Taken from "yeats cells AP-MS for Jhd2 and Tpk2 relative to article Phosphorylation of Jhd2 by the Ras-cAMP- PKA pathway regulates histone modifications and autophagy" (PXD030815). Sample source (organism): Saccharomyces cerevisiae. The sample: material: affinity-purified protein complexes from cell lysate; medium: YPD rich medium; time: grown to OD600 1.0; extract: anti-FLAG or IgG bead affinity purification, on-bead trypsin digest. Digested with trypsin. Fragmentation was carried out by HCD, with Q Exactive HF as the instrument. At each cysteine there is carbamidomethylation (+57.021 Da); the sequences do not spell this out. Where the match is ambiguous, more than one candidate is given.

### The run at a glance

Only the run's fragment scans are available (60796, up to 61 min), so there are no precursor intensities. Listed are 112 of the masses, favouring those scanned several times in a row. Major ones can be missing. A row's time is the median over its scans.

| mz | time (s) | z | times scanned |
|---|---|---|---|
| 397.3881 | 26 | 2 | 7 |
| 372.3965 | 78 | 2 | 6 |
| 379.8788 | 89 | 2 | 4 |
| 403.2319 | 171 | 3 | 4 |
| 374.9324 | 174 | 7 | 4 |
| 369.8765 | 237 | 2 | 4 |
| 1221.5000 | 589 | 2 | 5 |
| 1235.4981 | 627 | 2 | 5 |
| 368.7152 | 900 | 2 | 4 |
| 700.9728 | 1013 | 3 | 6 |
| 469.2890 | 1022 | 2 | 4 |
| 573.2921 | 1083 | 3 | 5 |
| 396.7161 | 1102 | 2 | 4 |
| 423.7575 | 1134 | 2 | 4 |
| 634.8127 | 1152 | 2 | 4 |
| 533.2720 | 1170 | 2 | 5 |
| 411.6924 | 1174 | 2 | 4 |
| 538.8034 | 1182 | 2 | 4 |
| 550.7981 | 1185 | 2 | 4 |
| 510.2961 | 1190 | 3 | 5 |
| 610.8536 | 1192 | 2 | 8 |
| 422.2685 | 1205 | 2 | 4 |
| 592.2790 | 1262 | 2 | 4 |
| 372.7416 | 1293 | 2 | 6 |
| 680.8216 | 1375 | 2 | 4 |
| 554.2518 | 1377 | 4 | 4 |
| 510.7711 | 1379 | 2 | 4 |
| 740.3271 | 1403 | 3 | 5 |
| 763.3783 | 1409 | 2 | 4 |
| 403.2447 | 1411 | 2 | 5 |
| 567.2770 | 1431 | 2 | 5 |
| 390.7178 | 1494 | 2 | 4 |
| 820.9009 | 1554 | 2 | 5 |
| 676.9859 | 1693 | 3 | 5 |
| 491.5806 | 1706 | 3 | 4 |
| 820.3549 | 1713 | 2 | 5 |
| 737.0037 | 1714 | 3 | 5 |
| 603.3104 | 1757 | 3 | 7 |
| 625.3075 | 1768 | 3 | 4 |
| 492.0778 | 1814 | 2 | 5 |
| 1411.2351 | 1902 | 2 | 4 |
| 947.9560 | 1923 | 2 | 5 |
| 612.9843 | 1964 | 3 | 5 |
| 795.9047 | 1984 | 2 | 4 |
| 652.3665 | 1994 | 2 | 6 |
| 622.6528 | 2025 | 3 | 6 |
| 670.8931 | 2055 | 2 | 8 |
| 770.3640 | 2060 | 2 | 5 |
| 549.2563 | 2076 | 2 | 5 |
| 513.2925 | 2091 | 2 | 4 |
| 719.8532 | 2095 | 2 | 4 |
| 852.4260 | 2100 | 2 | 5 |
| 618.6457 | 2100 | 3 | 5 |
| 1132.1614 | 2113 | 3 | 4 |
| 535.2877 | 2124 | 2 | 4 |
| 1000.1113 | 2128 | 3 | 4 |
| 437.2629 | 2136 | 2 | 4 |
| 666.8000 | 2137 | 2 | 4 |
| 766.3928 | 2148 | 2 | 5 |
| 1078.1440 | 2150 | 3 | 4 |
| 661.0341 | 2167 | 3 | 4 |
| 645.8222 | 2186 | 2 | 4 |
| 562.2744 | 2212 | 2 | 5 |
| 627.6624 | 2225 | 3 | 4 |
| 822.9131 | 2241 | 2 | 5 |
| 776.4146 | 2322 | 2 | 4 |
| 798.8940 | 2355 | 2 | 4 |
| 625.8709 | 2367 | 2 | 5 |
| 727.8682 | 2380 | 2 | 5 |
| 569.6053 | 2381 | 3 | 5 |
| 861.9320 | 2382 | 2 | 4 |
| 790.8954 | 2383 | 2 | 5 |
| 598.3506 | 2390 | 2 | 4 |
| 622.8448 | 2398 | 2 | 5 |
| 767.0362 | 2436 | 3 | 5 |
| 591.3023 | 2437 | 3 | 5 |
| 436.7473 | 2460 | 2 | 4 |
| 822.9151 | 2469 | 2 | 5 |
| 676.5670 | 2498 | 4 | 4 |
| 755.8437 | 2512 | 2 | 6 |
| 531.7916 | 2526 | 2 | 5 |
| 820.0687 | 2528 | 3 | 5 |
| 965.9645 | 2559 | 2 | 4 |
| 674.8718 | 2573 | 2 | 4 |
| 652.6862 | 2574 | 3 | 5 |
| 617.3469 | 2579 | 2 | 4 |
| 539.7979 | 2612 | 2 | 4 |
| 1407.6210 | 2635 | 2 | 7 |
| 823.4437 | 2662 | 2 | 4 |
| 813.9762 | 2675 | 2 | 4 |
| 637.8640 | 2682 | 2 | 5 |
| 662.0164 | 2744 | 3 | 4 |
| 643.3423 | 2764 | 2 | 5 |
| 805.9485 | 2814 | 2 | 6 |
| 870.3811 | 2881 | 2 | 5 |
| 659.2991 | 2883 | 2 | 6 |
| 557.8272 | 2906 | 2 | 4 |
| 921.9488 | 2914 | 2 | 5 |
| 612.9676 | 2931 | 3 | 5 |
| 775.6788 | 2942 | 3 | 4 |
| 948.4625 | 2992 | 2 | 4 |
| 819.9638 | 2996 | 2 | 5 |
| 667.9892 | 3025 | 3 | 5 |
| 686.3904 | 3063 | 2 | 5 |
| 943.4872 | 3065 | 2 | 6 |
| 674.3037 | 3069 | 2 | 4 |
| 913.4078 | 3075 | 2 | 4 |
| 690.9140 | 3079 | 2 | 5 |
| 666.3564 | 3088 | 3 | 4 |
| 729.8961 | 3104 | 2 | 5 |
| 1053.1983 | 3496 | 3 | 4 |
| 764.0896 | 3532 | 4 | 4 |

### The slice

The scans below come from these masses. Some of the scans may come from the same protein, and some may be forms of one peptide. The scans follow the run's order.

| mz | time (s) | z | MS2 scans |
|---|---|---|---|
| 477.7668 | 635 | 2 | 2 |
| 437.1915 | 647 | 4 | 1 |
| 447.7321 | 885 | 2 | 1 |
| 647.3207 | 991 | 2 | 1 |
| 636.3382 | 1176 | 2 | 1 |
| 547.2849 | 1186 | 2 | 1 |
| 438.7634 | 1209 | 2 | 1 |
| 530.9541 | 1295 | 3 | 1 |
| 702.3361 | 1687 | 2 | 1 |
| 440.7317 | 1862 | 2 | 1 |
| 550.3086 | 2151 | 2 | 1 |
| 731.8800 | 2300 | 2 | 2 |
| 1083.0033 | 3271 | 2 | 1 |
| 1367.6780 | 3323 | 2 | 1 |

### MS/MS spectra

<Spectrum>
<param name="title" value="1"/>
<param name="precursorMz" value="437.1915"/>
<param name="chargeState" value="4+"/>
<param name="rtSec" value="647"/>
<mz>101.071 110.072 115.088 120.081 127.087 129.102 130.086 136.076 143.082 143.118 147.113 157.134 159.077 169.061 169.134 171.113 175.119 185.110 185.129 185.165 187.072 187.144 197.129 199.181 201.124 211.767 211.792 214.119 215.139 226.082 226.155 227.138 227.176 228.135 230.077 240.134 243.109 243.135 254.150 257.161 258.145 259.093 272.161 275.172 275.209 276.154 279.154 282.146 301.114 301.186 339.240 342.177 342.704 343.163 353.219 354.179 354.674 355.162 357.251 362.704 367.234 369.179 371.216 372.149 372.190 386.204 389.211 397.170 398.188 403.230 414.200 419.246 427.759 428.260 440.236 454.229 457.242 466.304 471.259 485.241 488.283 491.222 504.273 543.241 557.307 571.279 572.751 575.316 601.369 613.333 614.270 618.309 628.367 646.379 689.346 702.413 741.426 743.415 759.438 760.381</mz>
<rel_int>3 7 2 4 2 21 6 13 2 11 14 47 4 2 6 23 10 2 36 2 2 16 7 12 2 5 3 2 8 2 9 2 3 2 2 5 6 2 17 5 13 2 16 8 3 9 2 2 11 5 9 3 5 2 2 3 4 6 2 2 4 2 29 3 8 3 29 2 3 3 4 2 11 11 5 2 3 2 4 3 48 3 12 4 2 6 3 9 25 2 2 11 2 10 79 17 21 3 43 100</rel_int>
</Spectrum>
Candidate sequences:
1. SCGPTVYDASHMGHAR (0.75)
From: Cysteine--tRNA ligase (YNL247W, P53852), if the peptide is right
Identified fragments: 136.076 is imm(Y), 175.119 is y1+, 110.072 is imm(H), 571.279 is y5+, 440.236 is y4+, 354.674 is y6++, 491.222 is y9++, 398.188 is y7++, 572.751 is y10++

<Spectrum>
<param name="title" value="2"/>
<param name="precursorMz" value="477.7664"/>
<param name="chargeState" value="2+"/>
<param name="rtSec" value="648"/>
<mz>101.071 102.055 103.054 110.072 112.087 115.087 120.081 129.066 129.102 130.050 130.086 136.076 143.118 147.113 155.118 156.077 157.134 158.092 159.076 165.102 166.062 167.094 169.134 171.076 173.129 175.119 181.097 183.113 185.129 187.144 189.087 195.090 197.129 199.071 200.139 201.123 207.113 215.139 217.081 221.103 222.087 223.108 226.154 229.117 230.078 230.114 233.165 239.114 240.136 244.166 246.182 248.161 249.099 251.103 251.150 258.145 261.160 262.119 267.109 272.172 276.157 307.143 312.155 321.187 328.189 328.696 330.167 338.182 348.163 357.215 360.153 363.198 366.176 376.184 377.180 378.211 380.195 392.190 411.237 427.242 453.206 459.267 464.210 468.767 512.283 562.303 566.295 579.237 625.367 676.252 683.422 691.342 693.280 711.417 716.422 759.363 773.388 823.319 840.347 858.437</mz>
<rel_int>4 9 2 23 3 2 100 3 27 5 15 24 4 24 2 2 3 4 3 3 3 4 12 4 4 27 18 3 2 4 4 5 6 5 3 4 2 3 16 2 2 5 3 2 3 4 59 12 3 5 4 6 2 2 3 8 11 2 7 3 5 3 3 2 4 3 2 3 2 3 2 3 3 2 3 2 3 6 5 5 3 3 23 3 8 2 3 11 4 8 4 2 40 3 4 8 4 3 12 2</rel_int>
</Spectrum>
Candidate sequences:
1. ESLIHEVK (0.95)
From: Cysteine--tRNA ligase (YNL247W, P53852)
Identified fragments: 129.102 is y1-H2O+, 147.113 is y1+, 110.072 is imm(H), 217.081 is b2+, 130.086 is y1-NH3+, 102.055 is a1+, 512.283 is y4+, 199.071 is b2-H2O+, 246.182 is y2+, 189.087 is a2+, 625.367 is y5+, 357.215 is y3-H2O+, 312.155 is b3-H2O+, 330.167 is b3+, 691.342 is b6-H2O+, 562.303 is b5-H2O+

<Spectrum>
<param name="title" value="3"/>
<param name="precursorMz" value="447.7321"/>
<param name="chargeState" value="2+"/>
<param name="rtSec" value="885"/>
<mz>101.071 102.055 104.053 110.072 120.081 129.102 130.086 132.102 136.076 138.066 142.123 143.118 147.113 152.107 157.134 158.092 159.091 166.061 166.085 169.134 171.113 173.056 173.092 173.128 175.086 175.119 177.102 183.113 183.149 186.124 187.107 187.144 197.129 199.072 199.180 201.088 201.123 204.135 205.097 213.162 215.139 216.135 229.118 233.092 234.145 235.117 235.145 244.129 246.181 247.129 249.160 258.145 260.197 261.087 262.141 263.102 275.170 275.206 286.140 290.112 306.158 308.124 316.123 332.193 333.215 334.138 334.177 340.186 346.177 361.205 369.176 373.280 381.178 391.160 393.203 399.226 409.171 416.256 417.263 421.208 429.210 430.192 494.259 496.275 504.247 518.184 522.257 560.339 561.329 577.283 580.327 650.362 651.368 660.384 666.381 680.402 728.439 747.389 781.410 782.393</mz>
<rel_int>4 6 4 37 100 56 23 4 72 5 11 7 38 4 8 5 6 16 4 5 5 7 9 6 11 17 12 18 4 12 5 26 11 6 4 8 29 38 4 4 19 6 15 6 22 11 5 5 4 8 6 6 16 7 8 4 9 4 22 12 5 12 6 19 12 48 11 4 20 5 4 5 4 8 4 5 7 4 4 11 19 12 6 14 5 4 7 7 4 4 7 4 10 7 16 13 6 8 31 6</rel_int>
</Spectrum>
Candidate sequences:
1. FN(+0.98)ATVVDK (0.75)
From: Cysteine--tRNA ligase (YNL247W, P53852), if the peptide is right
Identified fragments: 120.081 is imm(F), 129.102 is y1-H2O+, 334.138 is b3+, 147.113 is y1+, 130.086 is y1-NH3+, 747.389 is y7+, 262.141 is y2+, 361.205 is y3+, 244.129 is y2-H2O+, 263.102 is b2+, 561.329 is y5+

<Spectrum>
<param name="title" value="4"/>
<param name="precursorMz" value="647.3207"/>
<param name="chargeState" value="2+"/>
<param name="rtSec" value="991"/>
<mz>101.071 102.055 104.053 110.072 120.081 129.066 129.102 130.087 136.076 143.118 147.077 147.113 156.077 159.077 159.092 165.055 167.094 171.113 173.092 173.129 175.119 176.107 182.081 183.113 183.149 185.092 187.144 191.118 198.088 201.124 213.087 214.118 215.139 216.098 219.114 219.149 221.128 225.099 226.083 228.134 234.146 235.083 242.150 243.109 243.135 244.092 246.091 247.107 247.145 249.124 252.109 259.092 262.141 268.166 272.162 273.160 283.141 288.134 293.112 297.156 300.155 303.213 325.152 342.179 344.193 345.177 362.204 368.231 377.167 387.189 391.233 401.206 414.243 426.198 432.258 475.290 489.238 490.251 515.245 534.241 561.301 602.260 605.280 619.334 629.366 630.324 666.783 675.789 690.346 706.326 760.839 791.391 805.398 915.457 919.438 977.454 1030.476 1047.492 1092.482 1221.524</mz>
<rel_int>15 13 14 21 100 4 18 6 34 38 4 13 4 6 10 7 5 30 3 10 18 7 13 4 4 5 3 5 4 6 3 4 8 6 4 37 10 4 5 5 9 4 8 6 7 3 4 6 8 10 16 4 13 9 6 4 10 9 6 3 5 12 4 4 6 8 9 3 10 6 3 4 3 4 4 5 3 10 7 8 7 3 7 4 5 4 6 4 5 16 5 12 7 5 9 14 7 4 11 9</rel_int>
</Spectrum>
Candidate sequences:
1. FVQNVTDIDDK (0.99)
From: Cysteine--tRNA ligase (YNL247W, P53852)
Identified fragments: 120.081 is imm(F), 219.149 is a2+, 129.102 is y1-H2O+, 706.326 is y6+, 101.071 is imm(Q), 147.113 is y1+, 262.141 is y2+, 377.167 is y3+, 490.251 is y4+, 919.438 is y8+, 247.145 is b2+, 1030.476 is y9-NH3+, 605.280 is y5+, 805.398 is y7+, 515.245 is y9-H2O++, 130.087 is y1-NH3+, 342.179 is internal VQN, 1047.492 is y9+

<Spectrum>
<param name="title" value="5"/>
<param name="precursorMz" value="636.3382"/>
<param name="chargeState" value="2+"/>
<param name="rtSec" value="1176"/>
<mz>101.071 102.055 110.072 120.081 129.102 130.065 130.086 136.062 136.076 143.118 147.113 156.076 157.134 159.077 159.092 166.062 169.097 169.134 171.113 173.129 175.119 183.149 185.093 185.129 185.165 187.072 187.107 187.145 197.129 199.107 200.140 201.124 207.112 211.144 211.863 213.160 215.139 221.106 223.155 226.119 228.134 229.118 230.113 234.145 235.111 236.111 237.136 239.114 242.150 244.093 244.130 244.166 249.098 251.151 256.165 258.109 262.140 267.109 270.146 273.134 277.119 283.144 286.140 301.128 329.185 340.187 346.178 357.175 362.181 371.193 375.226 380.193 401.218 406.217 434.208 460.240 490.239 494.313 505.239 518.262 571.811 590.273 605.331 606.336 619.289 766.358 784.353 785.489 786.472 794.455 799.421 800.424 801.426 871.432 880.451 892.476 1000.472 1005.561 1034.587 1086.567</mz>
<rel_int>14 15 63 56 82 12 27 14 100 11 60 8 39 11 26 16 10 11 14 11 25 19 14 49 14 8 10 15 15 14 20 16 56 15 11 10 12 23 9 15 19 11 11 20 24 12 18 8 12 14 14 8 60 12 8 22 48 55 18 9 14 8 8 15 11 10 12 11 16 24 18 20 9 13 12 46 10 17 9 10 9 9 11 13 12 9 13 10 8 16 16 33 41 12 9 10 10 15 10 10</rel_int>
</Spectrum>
Candidate sequences:
1. EHLQEFIIDK (0.99)
From: Pumilio homology domain family member 6 (PUF6, Q04373)
Identified fragments: 129.102 is y1-H2O+, 110.072 is imm(H), 147.113 is y1+, 249.098 is b2-H2O+, 120.081 is imm(F), 267.109 is b2+, 262.140 is y2+, 130.086 is y1-NH3+, 371.193 is internal LQE, 380.193 is b3+, 375.226 is y3+, 362.181 is b3-H2O+, 102.055 is a1+, 1005.561 is y8+, 244.130 is y2-H2O+, 101.071 is imm(Q), 619.289 is b5-H2O+, 518.262 is internal LQEF, 892.476 is y7+, 490.239 is b4-H2O+, 571.811 is y9++, 766.358 is b6-H2O+, 239.114 is a2+

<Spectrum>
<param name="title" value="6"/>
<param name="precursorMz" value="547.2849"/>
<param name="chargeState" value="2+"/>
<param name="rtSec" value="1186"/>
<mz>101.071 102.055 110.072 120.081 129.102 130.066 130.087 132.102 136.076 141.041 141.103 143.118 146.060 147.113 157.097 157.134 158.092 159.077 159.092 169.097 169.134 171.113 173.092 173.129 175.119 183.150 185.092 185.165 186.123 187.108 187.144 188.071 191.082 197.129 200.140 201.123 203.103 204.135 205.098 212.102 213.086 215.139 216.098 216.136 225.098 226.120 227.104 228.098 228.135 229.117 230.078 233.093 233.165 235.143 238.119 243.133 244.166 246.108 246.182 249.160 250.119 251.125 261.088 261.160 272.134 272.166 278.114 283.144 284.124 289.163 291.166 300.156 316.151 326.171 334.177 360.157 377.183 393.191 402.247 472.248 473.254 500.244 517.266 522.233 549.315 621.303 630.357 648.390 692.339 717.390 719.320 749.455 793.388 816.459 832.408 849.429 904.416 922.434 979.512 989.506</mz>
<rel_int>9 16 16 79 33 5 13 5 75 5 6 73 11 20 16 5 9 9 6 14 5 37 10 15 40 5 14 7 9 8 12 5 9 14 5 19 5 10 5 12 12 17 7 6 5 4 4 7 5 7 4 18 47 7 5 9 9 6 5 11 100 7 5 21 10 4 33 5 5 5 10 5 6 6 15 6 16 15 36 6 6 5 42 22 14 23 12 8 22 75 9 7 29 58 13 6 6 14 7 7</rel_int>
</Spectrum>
Candidate sequences:
1. NYVSIDINR (0.99)
From: Cysteine--tRNA ligase (YNL247W, P53852)
Identified fragments: 250.119 is a2+, 136.076 is imm(Y), 717.390 is y6+, 816.459 is y7+, 175.119 is y1+, 402.247 is y3+, 278.114 is b2+, 377.183 is b3+, 630.357 is y5+, 272.134 is y2-NH3+, 158.092 is y1-NH3+, 316.151 is internal SID, 360.157 is b3-NH3+, 261.088 is b2-NH3+, 500.244 is y4-NH3+, 289.163 is y2+

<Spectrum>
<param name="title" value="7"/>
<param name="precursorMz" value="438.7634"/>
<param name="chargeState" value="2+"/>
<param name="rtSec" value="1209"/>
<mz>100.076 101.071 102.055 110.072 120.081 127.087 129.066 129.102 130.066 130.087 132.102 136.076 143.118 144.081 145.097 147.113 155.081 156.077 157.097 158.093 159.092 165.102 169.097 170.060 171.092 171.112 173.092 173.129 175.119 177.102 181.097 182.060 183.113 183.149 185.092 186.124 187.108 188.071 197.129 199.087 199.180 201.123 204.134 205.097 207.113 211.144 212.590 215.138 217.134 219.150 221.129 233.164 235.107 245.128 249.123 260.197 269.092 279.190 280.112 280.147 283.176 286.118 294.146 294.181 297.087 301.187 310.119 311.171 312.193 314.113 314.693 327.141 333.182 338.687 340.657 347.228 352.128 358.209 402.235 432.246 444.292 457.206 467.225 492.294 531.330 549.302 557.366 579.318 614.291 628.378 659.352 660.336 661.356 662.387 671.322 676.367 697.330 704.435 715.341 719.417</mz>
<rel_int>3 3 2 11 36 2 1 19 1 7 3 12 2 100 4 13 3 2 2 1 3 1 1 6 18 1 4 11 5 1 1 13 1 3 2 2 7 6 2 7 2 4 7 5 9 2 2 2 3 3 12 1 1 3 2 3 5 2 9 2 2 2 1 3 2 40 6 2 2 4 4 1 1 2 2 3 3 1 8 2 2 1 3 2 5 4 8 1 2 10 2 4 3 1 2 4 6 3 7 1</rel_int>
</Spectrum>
Candidate sequences:
1. ATFPLTVK (0.30)
From: ATP-dependent RNA helicase DHH1 (DHH1, P39517), if the peptide is right
Identified fragments: 120.081 is imm(F), 129.102 is y1-H2O+, 147.113 is y1+, 557.366 is y5+, 130.087 is y1-NH3+, 173.092 is b2+, 145.097 is a2+, 704.435 is y6+, 155.081 is b2-H2O+, 347.228 is y3+, 279.190 is y5++

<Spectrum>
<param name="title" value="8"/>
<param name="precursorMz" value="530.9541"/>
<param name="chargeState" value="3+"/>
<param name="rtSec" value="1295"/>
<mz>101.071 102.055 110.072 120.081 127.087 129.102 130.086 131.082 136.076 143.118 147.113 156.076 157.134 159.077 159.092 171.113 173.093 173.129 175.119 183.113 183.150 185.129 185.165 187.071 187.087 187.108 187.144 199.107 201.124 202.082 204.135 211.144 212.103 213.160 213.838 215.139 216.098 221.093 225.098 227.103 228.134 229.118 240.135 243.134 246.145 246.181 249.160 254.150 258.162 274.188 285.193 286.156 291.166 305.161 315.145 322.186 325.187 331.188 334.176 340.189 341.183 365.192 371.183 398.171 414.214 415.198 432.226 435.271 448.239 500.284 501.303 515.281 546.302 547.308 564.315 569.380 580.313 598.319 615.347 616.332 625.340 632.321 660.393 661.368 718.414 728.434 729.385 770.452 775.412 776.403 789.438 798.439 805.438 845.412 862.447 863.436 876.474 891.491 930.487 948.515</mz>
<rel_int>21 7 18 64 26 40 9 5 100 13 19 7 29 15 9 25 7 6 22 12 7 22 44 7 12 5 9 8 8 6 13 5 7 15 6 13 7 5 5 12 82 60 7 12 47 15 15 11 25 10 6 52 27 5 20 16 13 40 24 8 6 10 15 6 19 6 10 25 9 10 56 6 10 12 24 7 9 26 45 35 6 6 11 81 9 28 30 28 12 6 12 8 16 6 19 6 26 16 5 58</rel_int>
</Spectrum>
Candidate sequences:
1. KELGSTISNPEIFR (0.99)
From: Cysteine--tRNA ligase (YNL247W, P53852)
Identified fragments: 661.368 is y5+, 120.081 is imm(F), 331.188 is y5++, 616.332 is b6+, 598.319 is b6-H2O+, 435.271 is y3+, 564.315 is y4+, 175.119 is y1+, 862.447 is y7+, 322.186 is y2+, 775.412 is y6+, 546.302 is y4-H2O+, 798.439 is b8-H2O+, 340.189 is internal PEI, 240.135 is b2-H2O+, 102.055 is imm(E), 845.412 is y7-NH3+, 515.281 is b5+, 305.161 is y2-NH3+, 930.487 is b9+

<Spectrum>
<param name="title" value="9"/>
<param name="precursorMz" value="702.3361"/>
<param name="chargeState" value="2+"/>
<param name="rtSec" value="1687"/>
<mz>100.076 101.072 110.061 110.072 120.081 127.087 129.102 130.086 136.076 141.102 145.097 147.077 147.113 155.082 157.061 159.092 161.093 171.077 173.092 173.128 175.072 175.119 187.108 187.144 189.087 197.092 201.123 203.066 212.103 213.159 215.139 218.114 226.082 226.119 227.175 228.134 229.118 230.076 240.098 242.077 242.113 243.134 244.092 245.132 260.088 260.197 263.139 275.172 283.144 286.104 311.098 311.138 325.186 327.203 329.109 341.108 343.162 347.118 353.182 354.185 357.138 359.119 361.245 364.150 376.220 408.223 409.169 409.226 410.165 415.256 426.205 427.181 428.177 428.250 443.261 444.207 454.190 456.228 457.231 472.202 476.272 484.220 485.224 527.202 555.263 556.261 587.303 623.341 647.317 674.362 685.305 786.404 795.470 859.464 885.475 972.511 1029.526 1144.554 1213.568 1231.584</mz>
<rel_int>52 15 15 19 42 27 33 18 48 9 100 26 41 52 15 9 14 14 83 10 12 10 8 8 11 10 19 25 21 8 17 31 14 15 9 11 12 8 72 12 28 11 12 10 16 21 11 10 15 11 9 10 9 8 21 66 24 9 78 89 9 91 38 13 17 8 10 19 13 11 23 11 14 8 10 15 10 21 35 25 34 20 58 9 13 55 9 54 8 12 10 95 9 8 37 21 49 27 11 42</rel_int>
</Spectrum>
Candidate sequences:
1. ATSDGSVYFDTLK (0.99)
From: Cysteine--tRNA ligase (YNL247W, P53852)
Identified fragments: 145.097 is a2+, 786.404 is y6+, 173.092 is b2+, 623.341 is y5+, 155.082 is b2-H2O+, 1029.526 is y9+, 136.076 is imm(Y), 1231.584 is y11+, 120.081 is imm(F), 147.113 is y1+, 361.245 is y3+, 885.475 is y7+, 476.272 is y4+, 129.102 is y1-H2O+, 242.113 is b3-H2O+, 1144.554 is y10+, 972.511 is y8+, 260.197 is y2+, 130.086 is y1-NH3+, 260.088 is internal SDG, 364.150 is internal FDT, 242.077 is internal SDG-H2O, 1213.568 is y11-H2O+, 357.138 is b4-H2O+, 347.118 is internal SDGS

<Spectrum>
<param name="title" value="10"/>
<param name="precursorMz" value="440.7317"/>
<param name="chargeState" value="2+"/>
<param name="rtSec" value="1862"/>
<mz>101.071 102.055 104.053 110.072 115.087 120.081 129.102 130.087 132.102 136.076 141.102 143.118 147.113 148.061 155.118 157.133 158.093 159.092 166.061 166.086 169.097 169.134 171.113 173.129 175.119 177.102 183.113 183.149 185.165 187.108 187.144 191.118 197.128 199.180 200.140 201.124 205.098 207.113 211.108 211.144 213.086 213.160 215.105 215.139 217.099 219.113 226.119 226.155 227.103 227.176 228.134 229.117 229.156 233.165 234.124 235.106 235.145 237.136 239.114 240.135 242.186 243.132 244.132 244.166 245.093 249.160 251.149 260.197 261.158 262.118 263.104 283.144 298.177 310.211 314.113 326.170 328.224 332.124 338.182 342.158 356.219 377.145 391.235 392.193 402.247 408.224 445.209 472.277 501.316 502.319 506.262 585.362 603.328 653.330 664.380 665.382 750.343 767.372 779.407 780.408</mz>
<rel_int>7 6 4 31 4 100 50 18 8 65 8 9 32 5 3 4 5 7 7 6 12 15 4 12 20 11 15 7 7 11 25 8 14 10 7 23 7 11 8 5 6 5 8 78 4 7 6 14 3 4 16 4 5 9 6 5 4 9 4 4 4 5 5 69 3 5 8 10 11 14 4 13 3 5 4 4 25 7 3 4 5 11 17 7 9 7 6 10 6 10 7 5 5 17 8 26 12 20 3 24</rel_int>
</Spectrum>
Candidate sequences:
1. INFDFPK (0.99)
From: ATP-dependent RNA helicase DHH1 (DHH1, P39517)
Identified fragments: 120.081 is imm(F), 244.166 is y2+, 129.102 is y1-H2O+, 147.113 is y1+, 767.372 is y6+, 130.087 is y1-NH3+, 653.330 is y5+, 391.235 is y3+, 228.134 is b2+, 226.155 is y2-H2O+, 750.343 is y6-NH3+, 377.145 is internal NFD, 211.108 is b2-NH3+, 200.140 is a2+, 506.262 is y4+

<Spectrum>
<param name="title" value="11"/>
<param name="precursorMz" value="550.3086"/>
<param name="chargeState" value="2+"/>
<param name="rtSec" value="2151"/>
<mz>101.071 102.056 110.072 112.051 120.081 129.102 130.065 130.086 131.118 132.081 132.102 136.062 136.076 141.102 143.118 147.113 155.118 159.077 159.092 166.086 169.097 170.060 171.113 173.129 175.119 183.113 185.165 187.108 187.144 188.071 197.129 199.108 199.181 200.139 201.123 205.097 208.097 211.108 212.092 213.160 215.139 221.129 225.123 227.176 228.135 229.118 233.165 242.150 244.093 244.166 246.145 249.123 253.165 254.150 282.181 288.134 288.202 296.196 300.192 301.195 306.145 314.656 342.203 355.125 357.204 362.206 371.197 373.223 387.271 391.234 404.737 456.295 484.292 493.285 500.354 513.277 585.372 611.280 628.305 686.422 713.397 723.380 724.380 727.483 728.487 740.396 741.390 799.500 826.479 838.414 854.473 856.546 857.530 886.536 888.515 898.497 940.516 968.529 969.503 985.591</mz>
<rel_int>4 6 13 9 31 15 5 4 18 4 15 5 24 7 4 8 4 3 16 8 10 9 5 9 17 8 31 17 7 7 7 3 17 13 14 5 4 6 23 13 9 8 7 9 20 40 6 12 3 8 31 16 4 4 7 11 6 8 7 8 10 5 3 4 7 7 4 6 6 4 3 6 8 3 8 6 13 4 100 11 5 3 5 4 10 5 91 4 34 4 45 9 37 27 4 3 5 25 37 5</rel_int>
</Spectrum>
Candidate sequences:
1. IRNEDLLNL (0.98)
From: Cysteine--tRNA ligase (YNL247W, P53852)
Identified fragments: 628.305 is b5+, 741.390 is b6+, 854.473 is b7+, 229.118 is y2-NH3+, 969.503 is y8-NH3+, 826.479 is a7+, 246.145 is y2+, 228.135 is y2-H2O+, 132.102 is y1+, 306.145 is b5-NH3++, 513.277 is b4+, 102.056 is imm(E), 713.397 is a6+, 314.656 is b5++, 611.280 is b5-NH3+, 371.197 is b6++, 253.165 is b2-NH3+, 723.380 is b6-H2O+, 342.203 is y3-NH3+

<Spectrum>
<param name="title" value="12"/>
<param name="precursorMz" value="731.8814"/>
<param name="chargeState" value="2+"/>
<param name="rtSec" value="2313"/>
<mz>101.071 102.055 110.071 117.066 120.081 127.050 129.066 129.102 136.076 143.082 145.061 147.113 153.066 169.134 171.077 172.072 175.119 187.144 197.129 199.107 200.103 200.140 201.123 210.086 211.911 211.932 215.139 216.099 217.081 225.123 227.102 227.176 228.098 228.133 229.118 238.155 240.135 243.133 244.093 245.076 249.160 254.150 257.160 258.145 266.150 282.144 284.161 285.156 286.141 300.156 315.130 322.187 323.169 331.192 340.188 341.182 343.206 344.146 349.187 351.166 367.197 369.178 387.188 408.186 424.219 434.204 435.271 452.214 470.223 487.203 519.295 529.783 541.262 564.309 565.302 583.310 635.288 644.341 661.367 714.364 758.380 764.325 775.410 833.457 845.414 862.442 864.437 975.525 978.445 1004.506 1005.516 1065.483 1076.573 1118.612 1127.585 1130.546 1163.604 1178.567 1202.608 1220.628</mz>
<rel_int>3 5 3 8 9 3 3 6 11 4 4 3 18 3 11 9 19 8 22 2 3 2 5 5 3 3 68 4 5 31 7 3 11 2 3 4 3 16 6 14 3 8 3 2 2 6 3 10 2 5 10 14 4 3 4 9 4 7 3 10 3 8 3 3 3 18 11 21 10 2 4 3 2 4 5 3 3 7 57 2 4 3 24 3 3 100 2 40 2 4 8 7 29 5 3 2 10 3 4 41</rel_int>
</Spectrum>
Relative to scan 8, the neutral mass is about 128.09 Da lighter. Recurring here: that scan's y1+, y2+, y3+, y4+, y5+, y6+ and y7+. Moved by the same mass: scan 8's b5+ to 387.188 (b4+ here).
Candidate sequences:
1. ELGSTISNPEIFR (0.99)
From: Cysteine--tRNA ligase (YNL247W, P53852)
Identified fragments: 862.442 is y7+, 215.139 is a2+, 661.367 is y5+, 1220.628 is y11+, 975.525 is y8+, 225.123 is b2-H2O+, 1076.573 is y9+, 775.410 is y6+, 175.119 is y1+, 243.133 is b2+, 322.187 is y2+, 435.271 is y3+, 1163.604 is y10+, 470.223 is b5-H2O+, 120.081 is imm(F), 369.178 is b4-H2O+, 117.066 is internal GS-CO, 644.341 is y5-NH3+, 227.102 is internal PE, 282.144 is b3-H2O+, 300.156 is b3+, 102.055 is a1+, 201.123 is internal IS, 145.061 is internal GS, 758.380 is y6-NH3+, 340.188 is internal PEI, 1202.608 is y11-H2O+, 564.309 is y4+, 240.135 is internal LGS-H2O, 529.783 is y9-H2O++, 127.050 is internal GS-H2O, 845.414 is y7-NH3+, 387.188 is b4+, 583.310 is b6-H2O+, 199.107 is internal PE-CO, 258.145 is internal LGS

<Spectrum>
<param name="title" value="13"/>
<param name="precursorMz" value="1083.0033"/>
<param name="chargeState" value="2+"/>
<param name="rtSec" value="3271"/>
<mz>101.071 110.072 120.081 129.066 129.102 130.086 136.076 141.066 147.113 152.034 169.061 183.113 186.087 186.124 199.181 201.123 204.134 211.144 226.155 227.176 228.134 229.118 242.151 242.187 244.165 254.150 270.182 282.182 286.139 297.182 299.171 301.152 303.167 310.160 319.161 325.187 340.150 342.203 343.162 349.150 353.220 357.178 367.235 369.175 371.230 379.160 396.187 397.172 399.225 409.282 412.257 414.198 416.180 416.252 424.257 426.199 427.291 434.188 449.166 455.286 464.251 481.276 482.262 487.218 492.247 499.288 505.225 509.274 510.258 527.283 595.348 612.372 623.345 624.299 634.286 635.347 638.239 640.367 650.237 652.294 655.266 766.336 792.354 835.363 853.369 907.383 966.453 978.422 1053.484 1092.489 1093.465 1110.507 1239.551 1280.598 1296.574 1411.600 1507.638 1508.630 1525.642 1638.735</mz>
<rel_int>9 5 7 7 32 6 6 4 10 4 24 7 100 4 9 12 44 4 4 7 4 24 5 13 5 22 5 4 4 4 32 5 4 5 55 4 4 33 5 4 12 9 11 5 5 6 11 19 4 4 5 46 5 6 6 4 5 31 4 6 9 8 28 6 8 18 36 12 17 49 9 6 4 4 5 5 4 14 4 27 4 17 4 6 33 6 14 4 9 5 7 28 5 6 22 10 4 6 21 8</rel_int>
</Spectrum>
Candidate sequences:
1. GQLDLINDGEGSLSNFADN(+0.98)GK (0.99)
From: Cysteine--tRNA ligase (YNL247W, P53852)
Identified fragments: 186.087 is b2+, 319.161 is y3+, 527.283 is b5+, 414.198 is b4+, 204.134 is y2+, 505.225 is y5+, 853.369 is y8+, 342.203 is internal LDL, 129.102 is y1-H2O+, 299.171 is b3+, 434.188 is y4+, 1110.507 is y11+, 652.294 is y6+, 169.061 is b2-NH3+, 229.118 is internal LD, 1296.574 is y13+, 1525.642 is y15+, 397.172 is b4-NH3+, 499.288 is a5+, 766.336 is y7+, 510.258 is b5-NH3+, 966.453 is y9+, 640.367 is b6+, 201.123 is internal SL, 509.274 is b5-H2O+, 396.187 is b4-H2O+, 1411.600 is y14+, 147.113 is y1+, 101.071 is imm(Q), 199.181 is internal LI-CO, 357.178 is internal QLD, 1053.484 is y10+, 1638.735 is y16+, 183.113 is internal SL-H2O, 227.176 is internal LI, 120.081 is imm(F), 1508.630 is y15-H2O+ M+1, 487.218 is y5-H2O+, 612.372 is a6+, 835.363 is y8-H2O+, 455.286 is internal LDLI, 130.086 is y1-NH3+, 343.162 is internal IND, 1092.489 is y11-H2O+, 242.151 is internal QL, 1239.551 is y12+, 301.152 is y3-H2O+, 634.286 is y6-H2O+, 416.180 is y4-H2O+, 186.124 is y2-H2O+, 1507.638 is y15-H2O+, 623.345 is b6-NH3+, 228.134 is internal IN, 349.150 is internal SNF, 449.166 is internal FADN(+0.98)

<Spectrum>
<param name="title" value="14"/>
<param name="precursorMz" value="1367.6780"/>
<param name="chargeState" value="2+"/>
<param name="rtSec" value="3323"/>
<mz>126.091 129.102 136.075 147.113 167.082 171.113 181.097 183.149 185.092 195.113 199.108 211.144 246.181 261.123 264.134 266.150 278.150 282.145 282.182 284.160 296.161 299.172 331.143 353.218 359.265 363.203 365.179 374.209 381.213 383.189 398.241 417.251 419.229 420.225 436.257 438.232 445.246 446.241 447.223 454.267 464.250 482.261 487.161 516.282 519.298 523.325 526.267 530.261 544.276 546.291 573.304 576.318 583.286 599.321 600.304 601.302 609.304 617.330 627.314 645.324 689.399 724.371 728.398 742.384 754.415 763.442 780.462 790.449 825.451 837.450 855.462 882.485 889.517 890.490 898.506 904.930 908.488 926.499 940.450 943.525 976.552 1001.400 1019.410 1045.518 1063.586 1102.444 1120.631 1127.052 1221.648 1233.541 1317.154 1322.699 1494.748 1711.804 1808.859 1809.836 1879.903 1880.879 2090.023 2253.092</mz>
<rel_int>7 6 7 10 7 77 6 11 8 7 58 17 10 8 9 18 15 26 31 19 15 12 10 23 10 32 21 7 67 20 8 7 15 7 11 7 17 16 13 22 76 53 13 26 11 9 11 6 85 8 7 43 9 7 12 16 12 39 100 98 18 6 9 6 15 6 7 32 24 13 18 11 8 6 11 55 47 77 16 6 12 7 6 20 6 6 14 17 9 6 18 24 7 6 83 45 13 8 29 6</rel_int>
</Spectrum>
Candidate sequences:
1. TPPSVYPLAPGCGDTTGSSVTLGCLVK (0.99)
Identified fragments: 627.314 is b6-H2O+, 645.324 is b6+, 544.276 is internal PPSVY, 1808.859 is y18+, 171.113 is a2+, 926.499 is b9+, 464.250 is b5-H2O+, 381.213 is internal PPSV, 199.108 is b2+, 904.930 is y18++, 482.261 is b5+, 908.488 is b9-H2O+, 576.318 is y5+, 617.330 is a6+, 790.449 is y7+, 282.182 is internal PLA, 2090.023 is y21+, 282.145 is internal PPS, 1322.699 is y13+, 454.267 is a5+, 365.179 is b4-H2O+, 1045.518 is y21++, 383.189 is b4+, 284.160 is internal PSV, 1317.154 is y26++, 855.462 is b8+, 266.150 is internal PSV-H2O, 689.399 is y6+, 1127.052 is y22++, 211.144 is internal PL, 445.246 is internal YPLA, 940.450 is y19++, 278.150 is b3-H2O+, 296.161 is b3+, 487.161 is internal PGCGD, 447.223 is internal PSVY, 837.450 is b8-H2O+, 1879.903 is y19+, 976.552 is y9+, 898.506 is a9+, 183.149 is internal PL-CO, 519.298 is y4+, 436.257 is internal PLAPG, 246.181 is y2+, 331.143 is internal LGC, 359.265 is y3+, 147.113 is y1+, 264.134 is internal PPS-H2O, 1221.648 is y12+, 185.092 is internal PS, 261.123 is internal YP, 889.517 is y8+, 136.075 is imm(Y), 167.082 is internal PS-H2O, 1494.748 is y15+, 374.209 is internal YPL, 195.113 is internal PP, 724.371 is b7-H2O+, 181.097 is b2-H2O+, 1063.586 is y10+, 2253.092 is y22+, 1711.804 is y17+, 742.384 is b7+, 129.102 is y1-H2O+

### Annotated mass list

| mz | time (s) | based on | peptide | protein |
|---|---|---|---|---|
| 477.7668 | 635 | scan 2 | ESLIHEVK | YNL247W |
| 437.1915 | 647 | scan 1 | SCGPTVYDASHMGHAR (uncertain) | YNL247W, if the peptide is right |
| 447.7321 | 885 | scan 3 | FN(+0.98)ATVVDK (uncertain) | YNL247W, if the peptide is right |
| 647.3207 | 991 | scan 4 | FVQNVTDIDDK | YNL247W |
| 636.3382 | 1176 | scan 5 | EHLQEFIIDK | PUF6 |
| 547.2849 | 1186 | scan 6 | NYVSIDINR | YNL247W |
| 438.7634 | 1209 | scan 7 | ATFPLTVK (only a guess) | DHH1, if the peptide is right |
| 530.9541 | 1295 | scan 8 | KELGSTISNPEIFR | YNL247W |
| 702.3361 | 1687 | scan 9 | ATSDGSVYFDTLK | YNL247W |
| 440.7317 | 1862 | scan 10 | INFDFPK | DHH1 |
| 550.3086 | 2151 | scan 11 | IRNEDLLNL | YNL247W |
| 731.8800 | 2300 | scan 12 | ELGSTISNPEIFR | YNL247W |
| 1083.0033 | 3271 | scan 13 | GQLDLINDGEGSLSNFADN(+0.98)GK | YNL247W |
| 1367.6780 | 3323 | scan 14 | TPPSVYPLAPGCGDTTGSSVTLGCLVK | - |

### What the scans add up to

- Scans 2, 4, 6, 8, 9, 11, 12 and 13: 8 peptides of Cysteine--tRNA ligase (YNL247W, P53852). These scans cover residues 78-86, 99-109, 222-235, 285-297, 315-335, 467-474 and 639-647 of its 767 residues. Scans 1 and 3 may belong here too.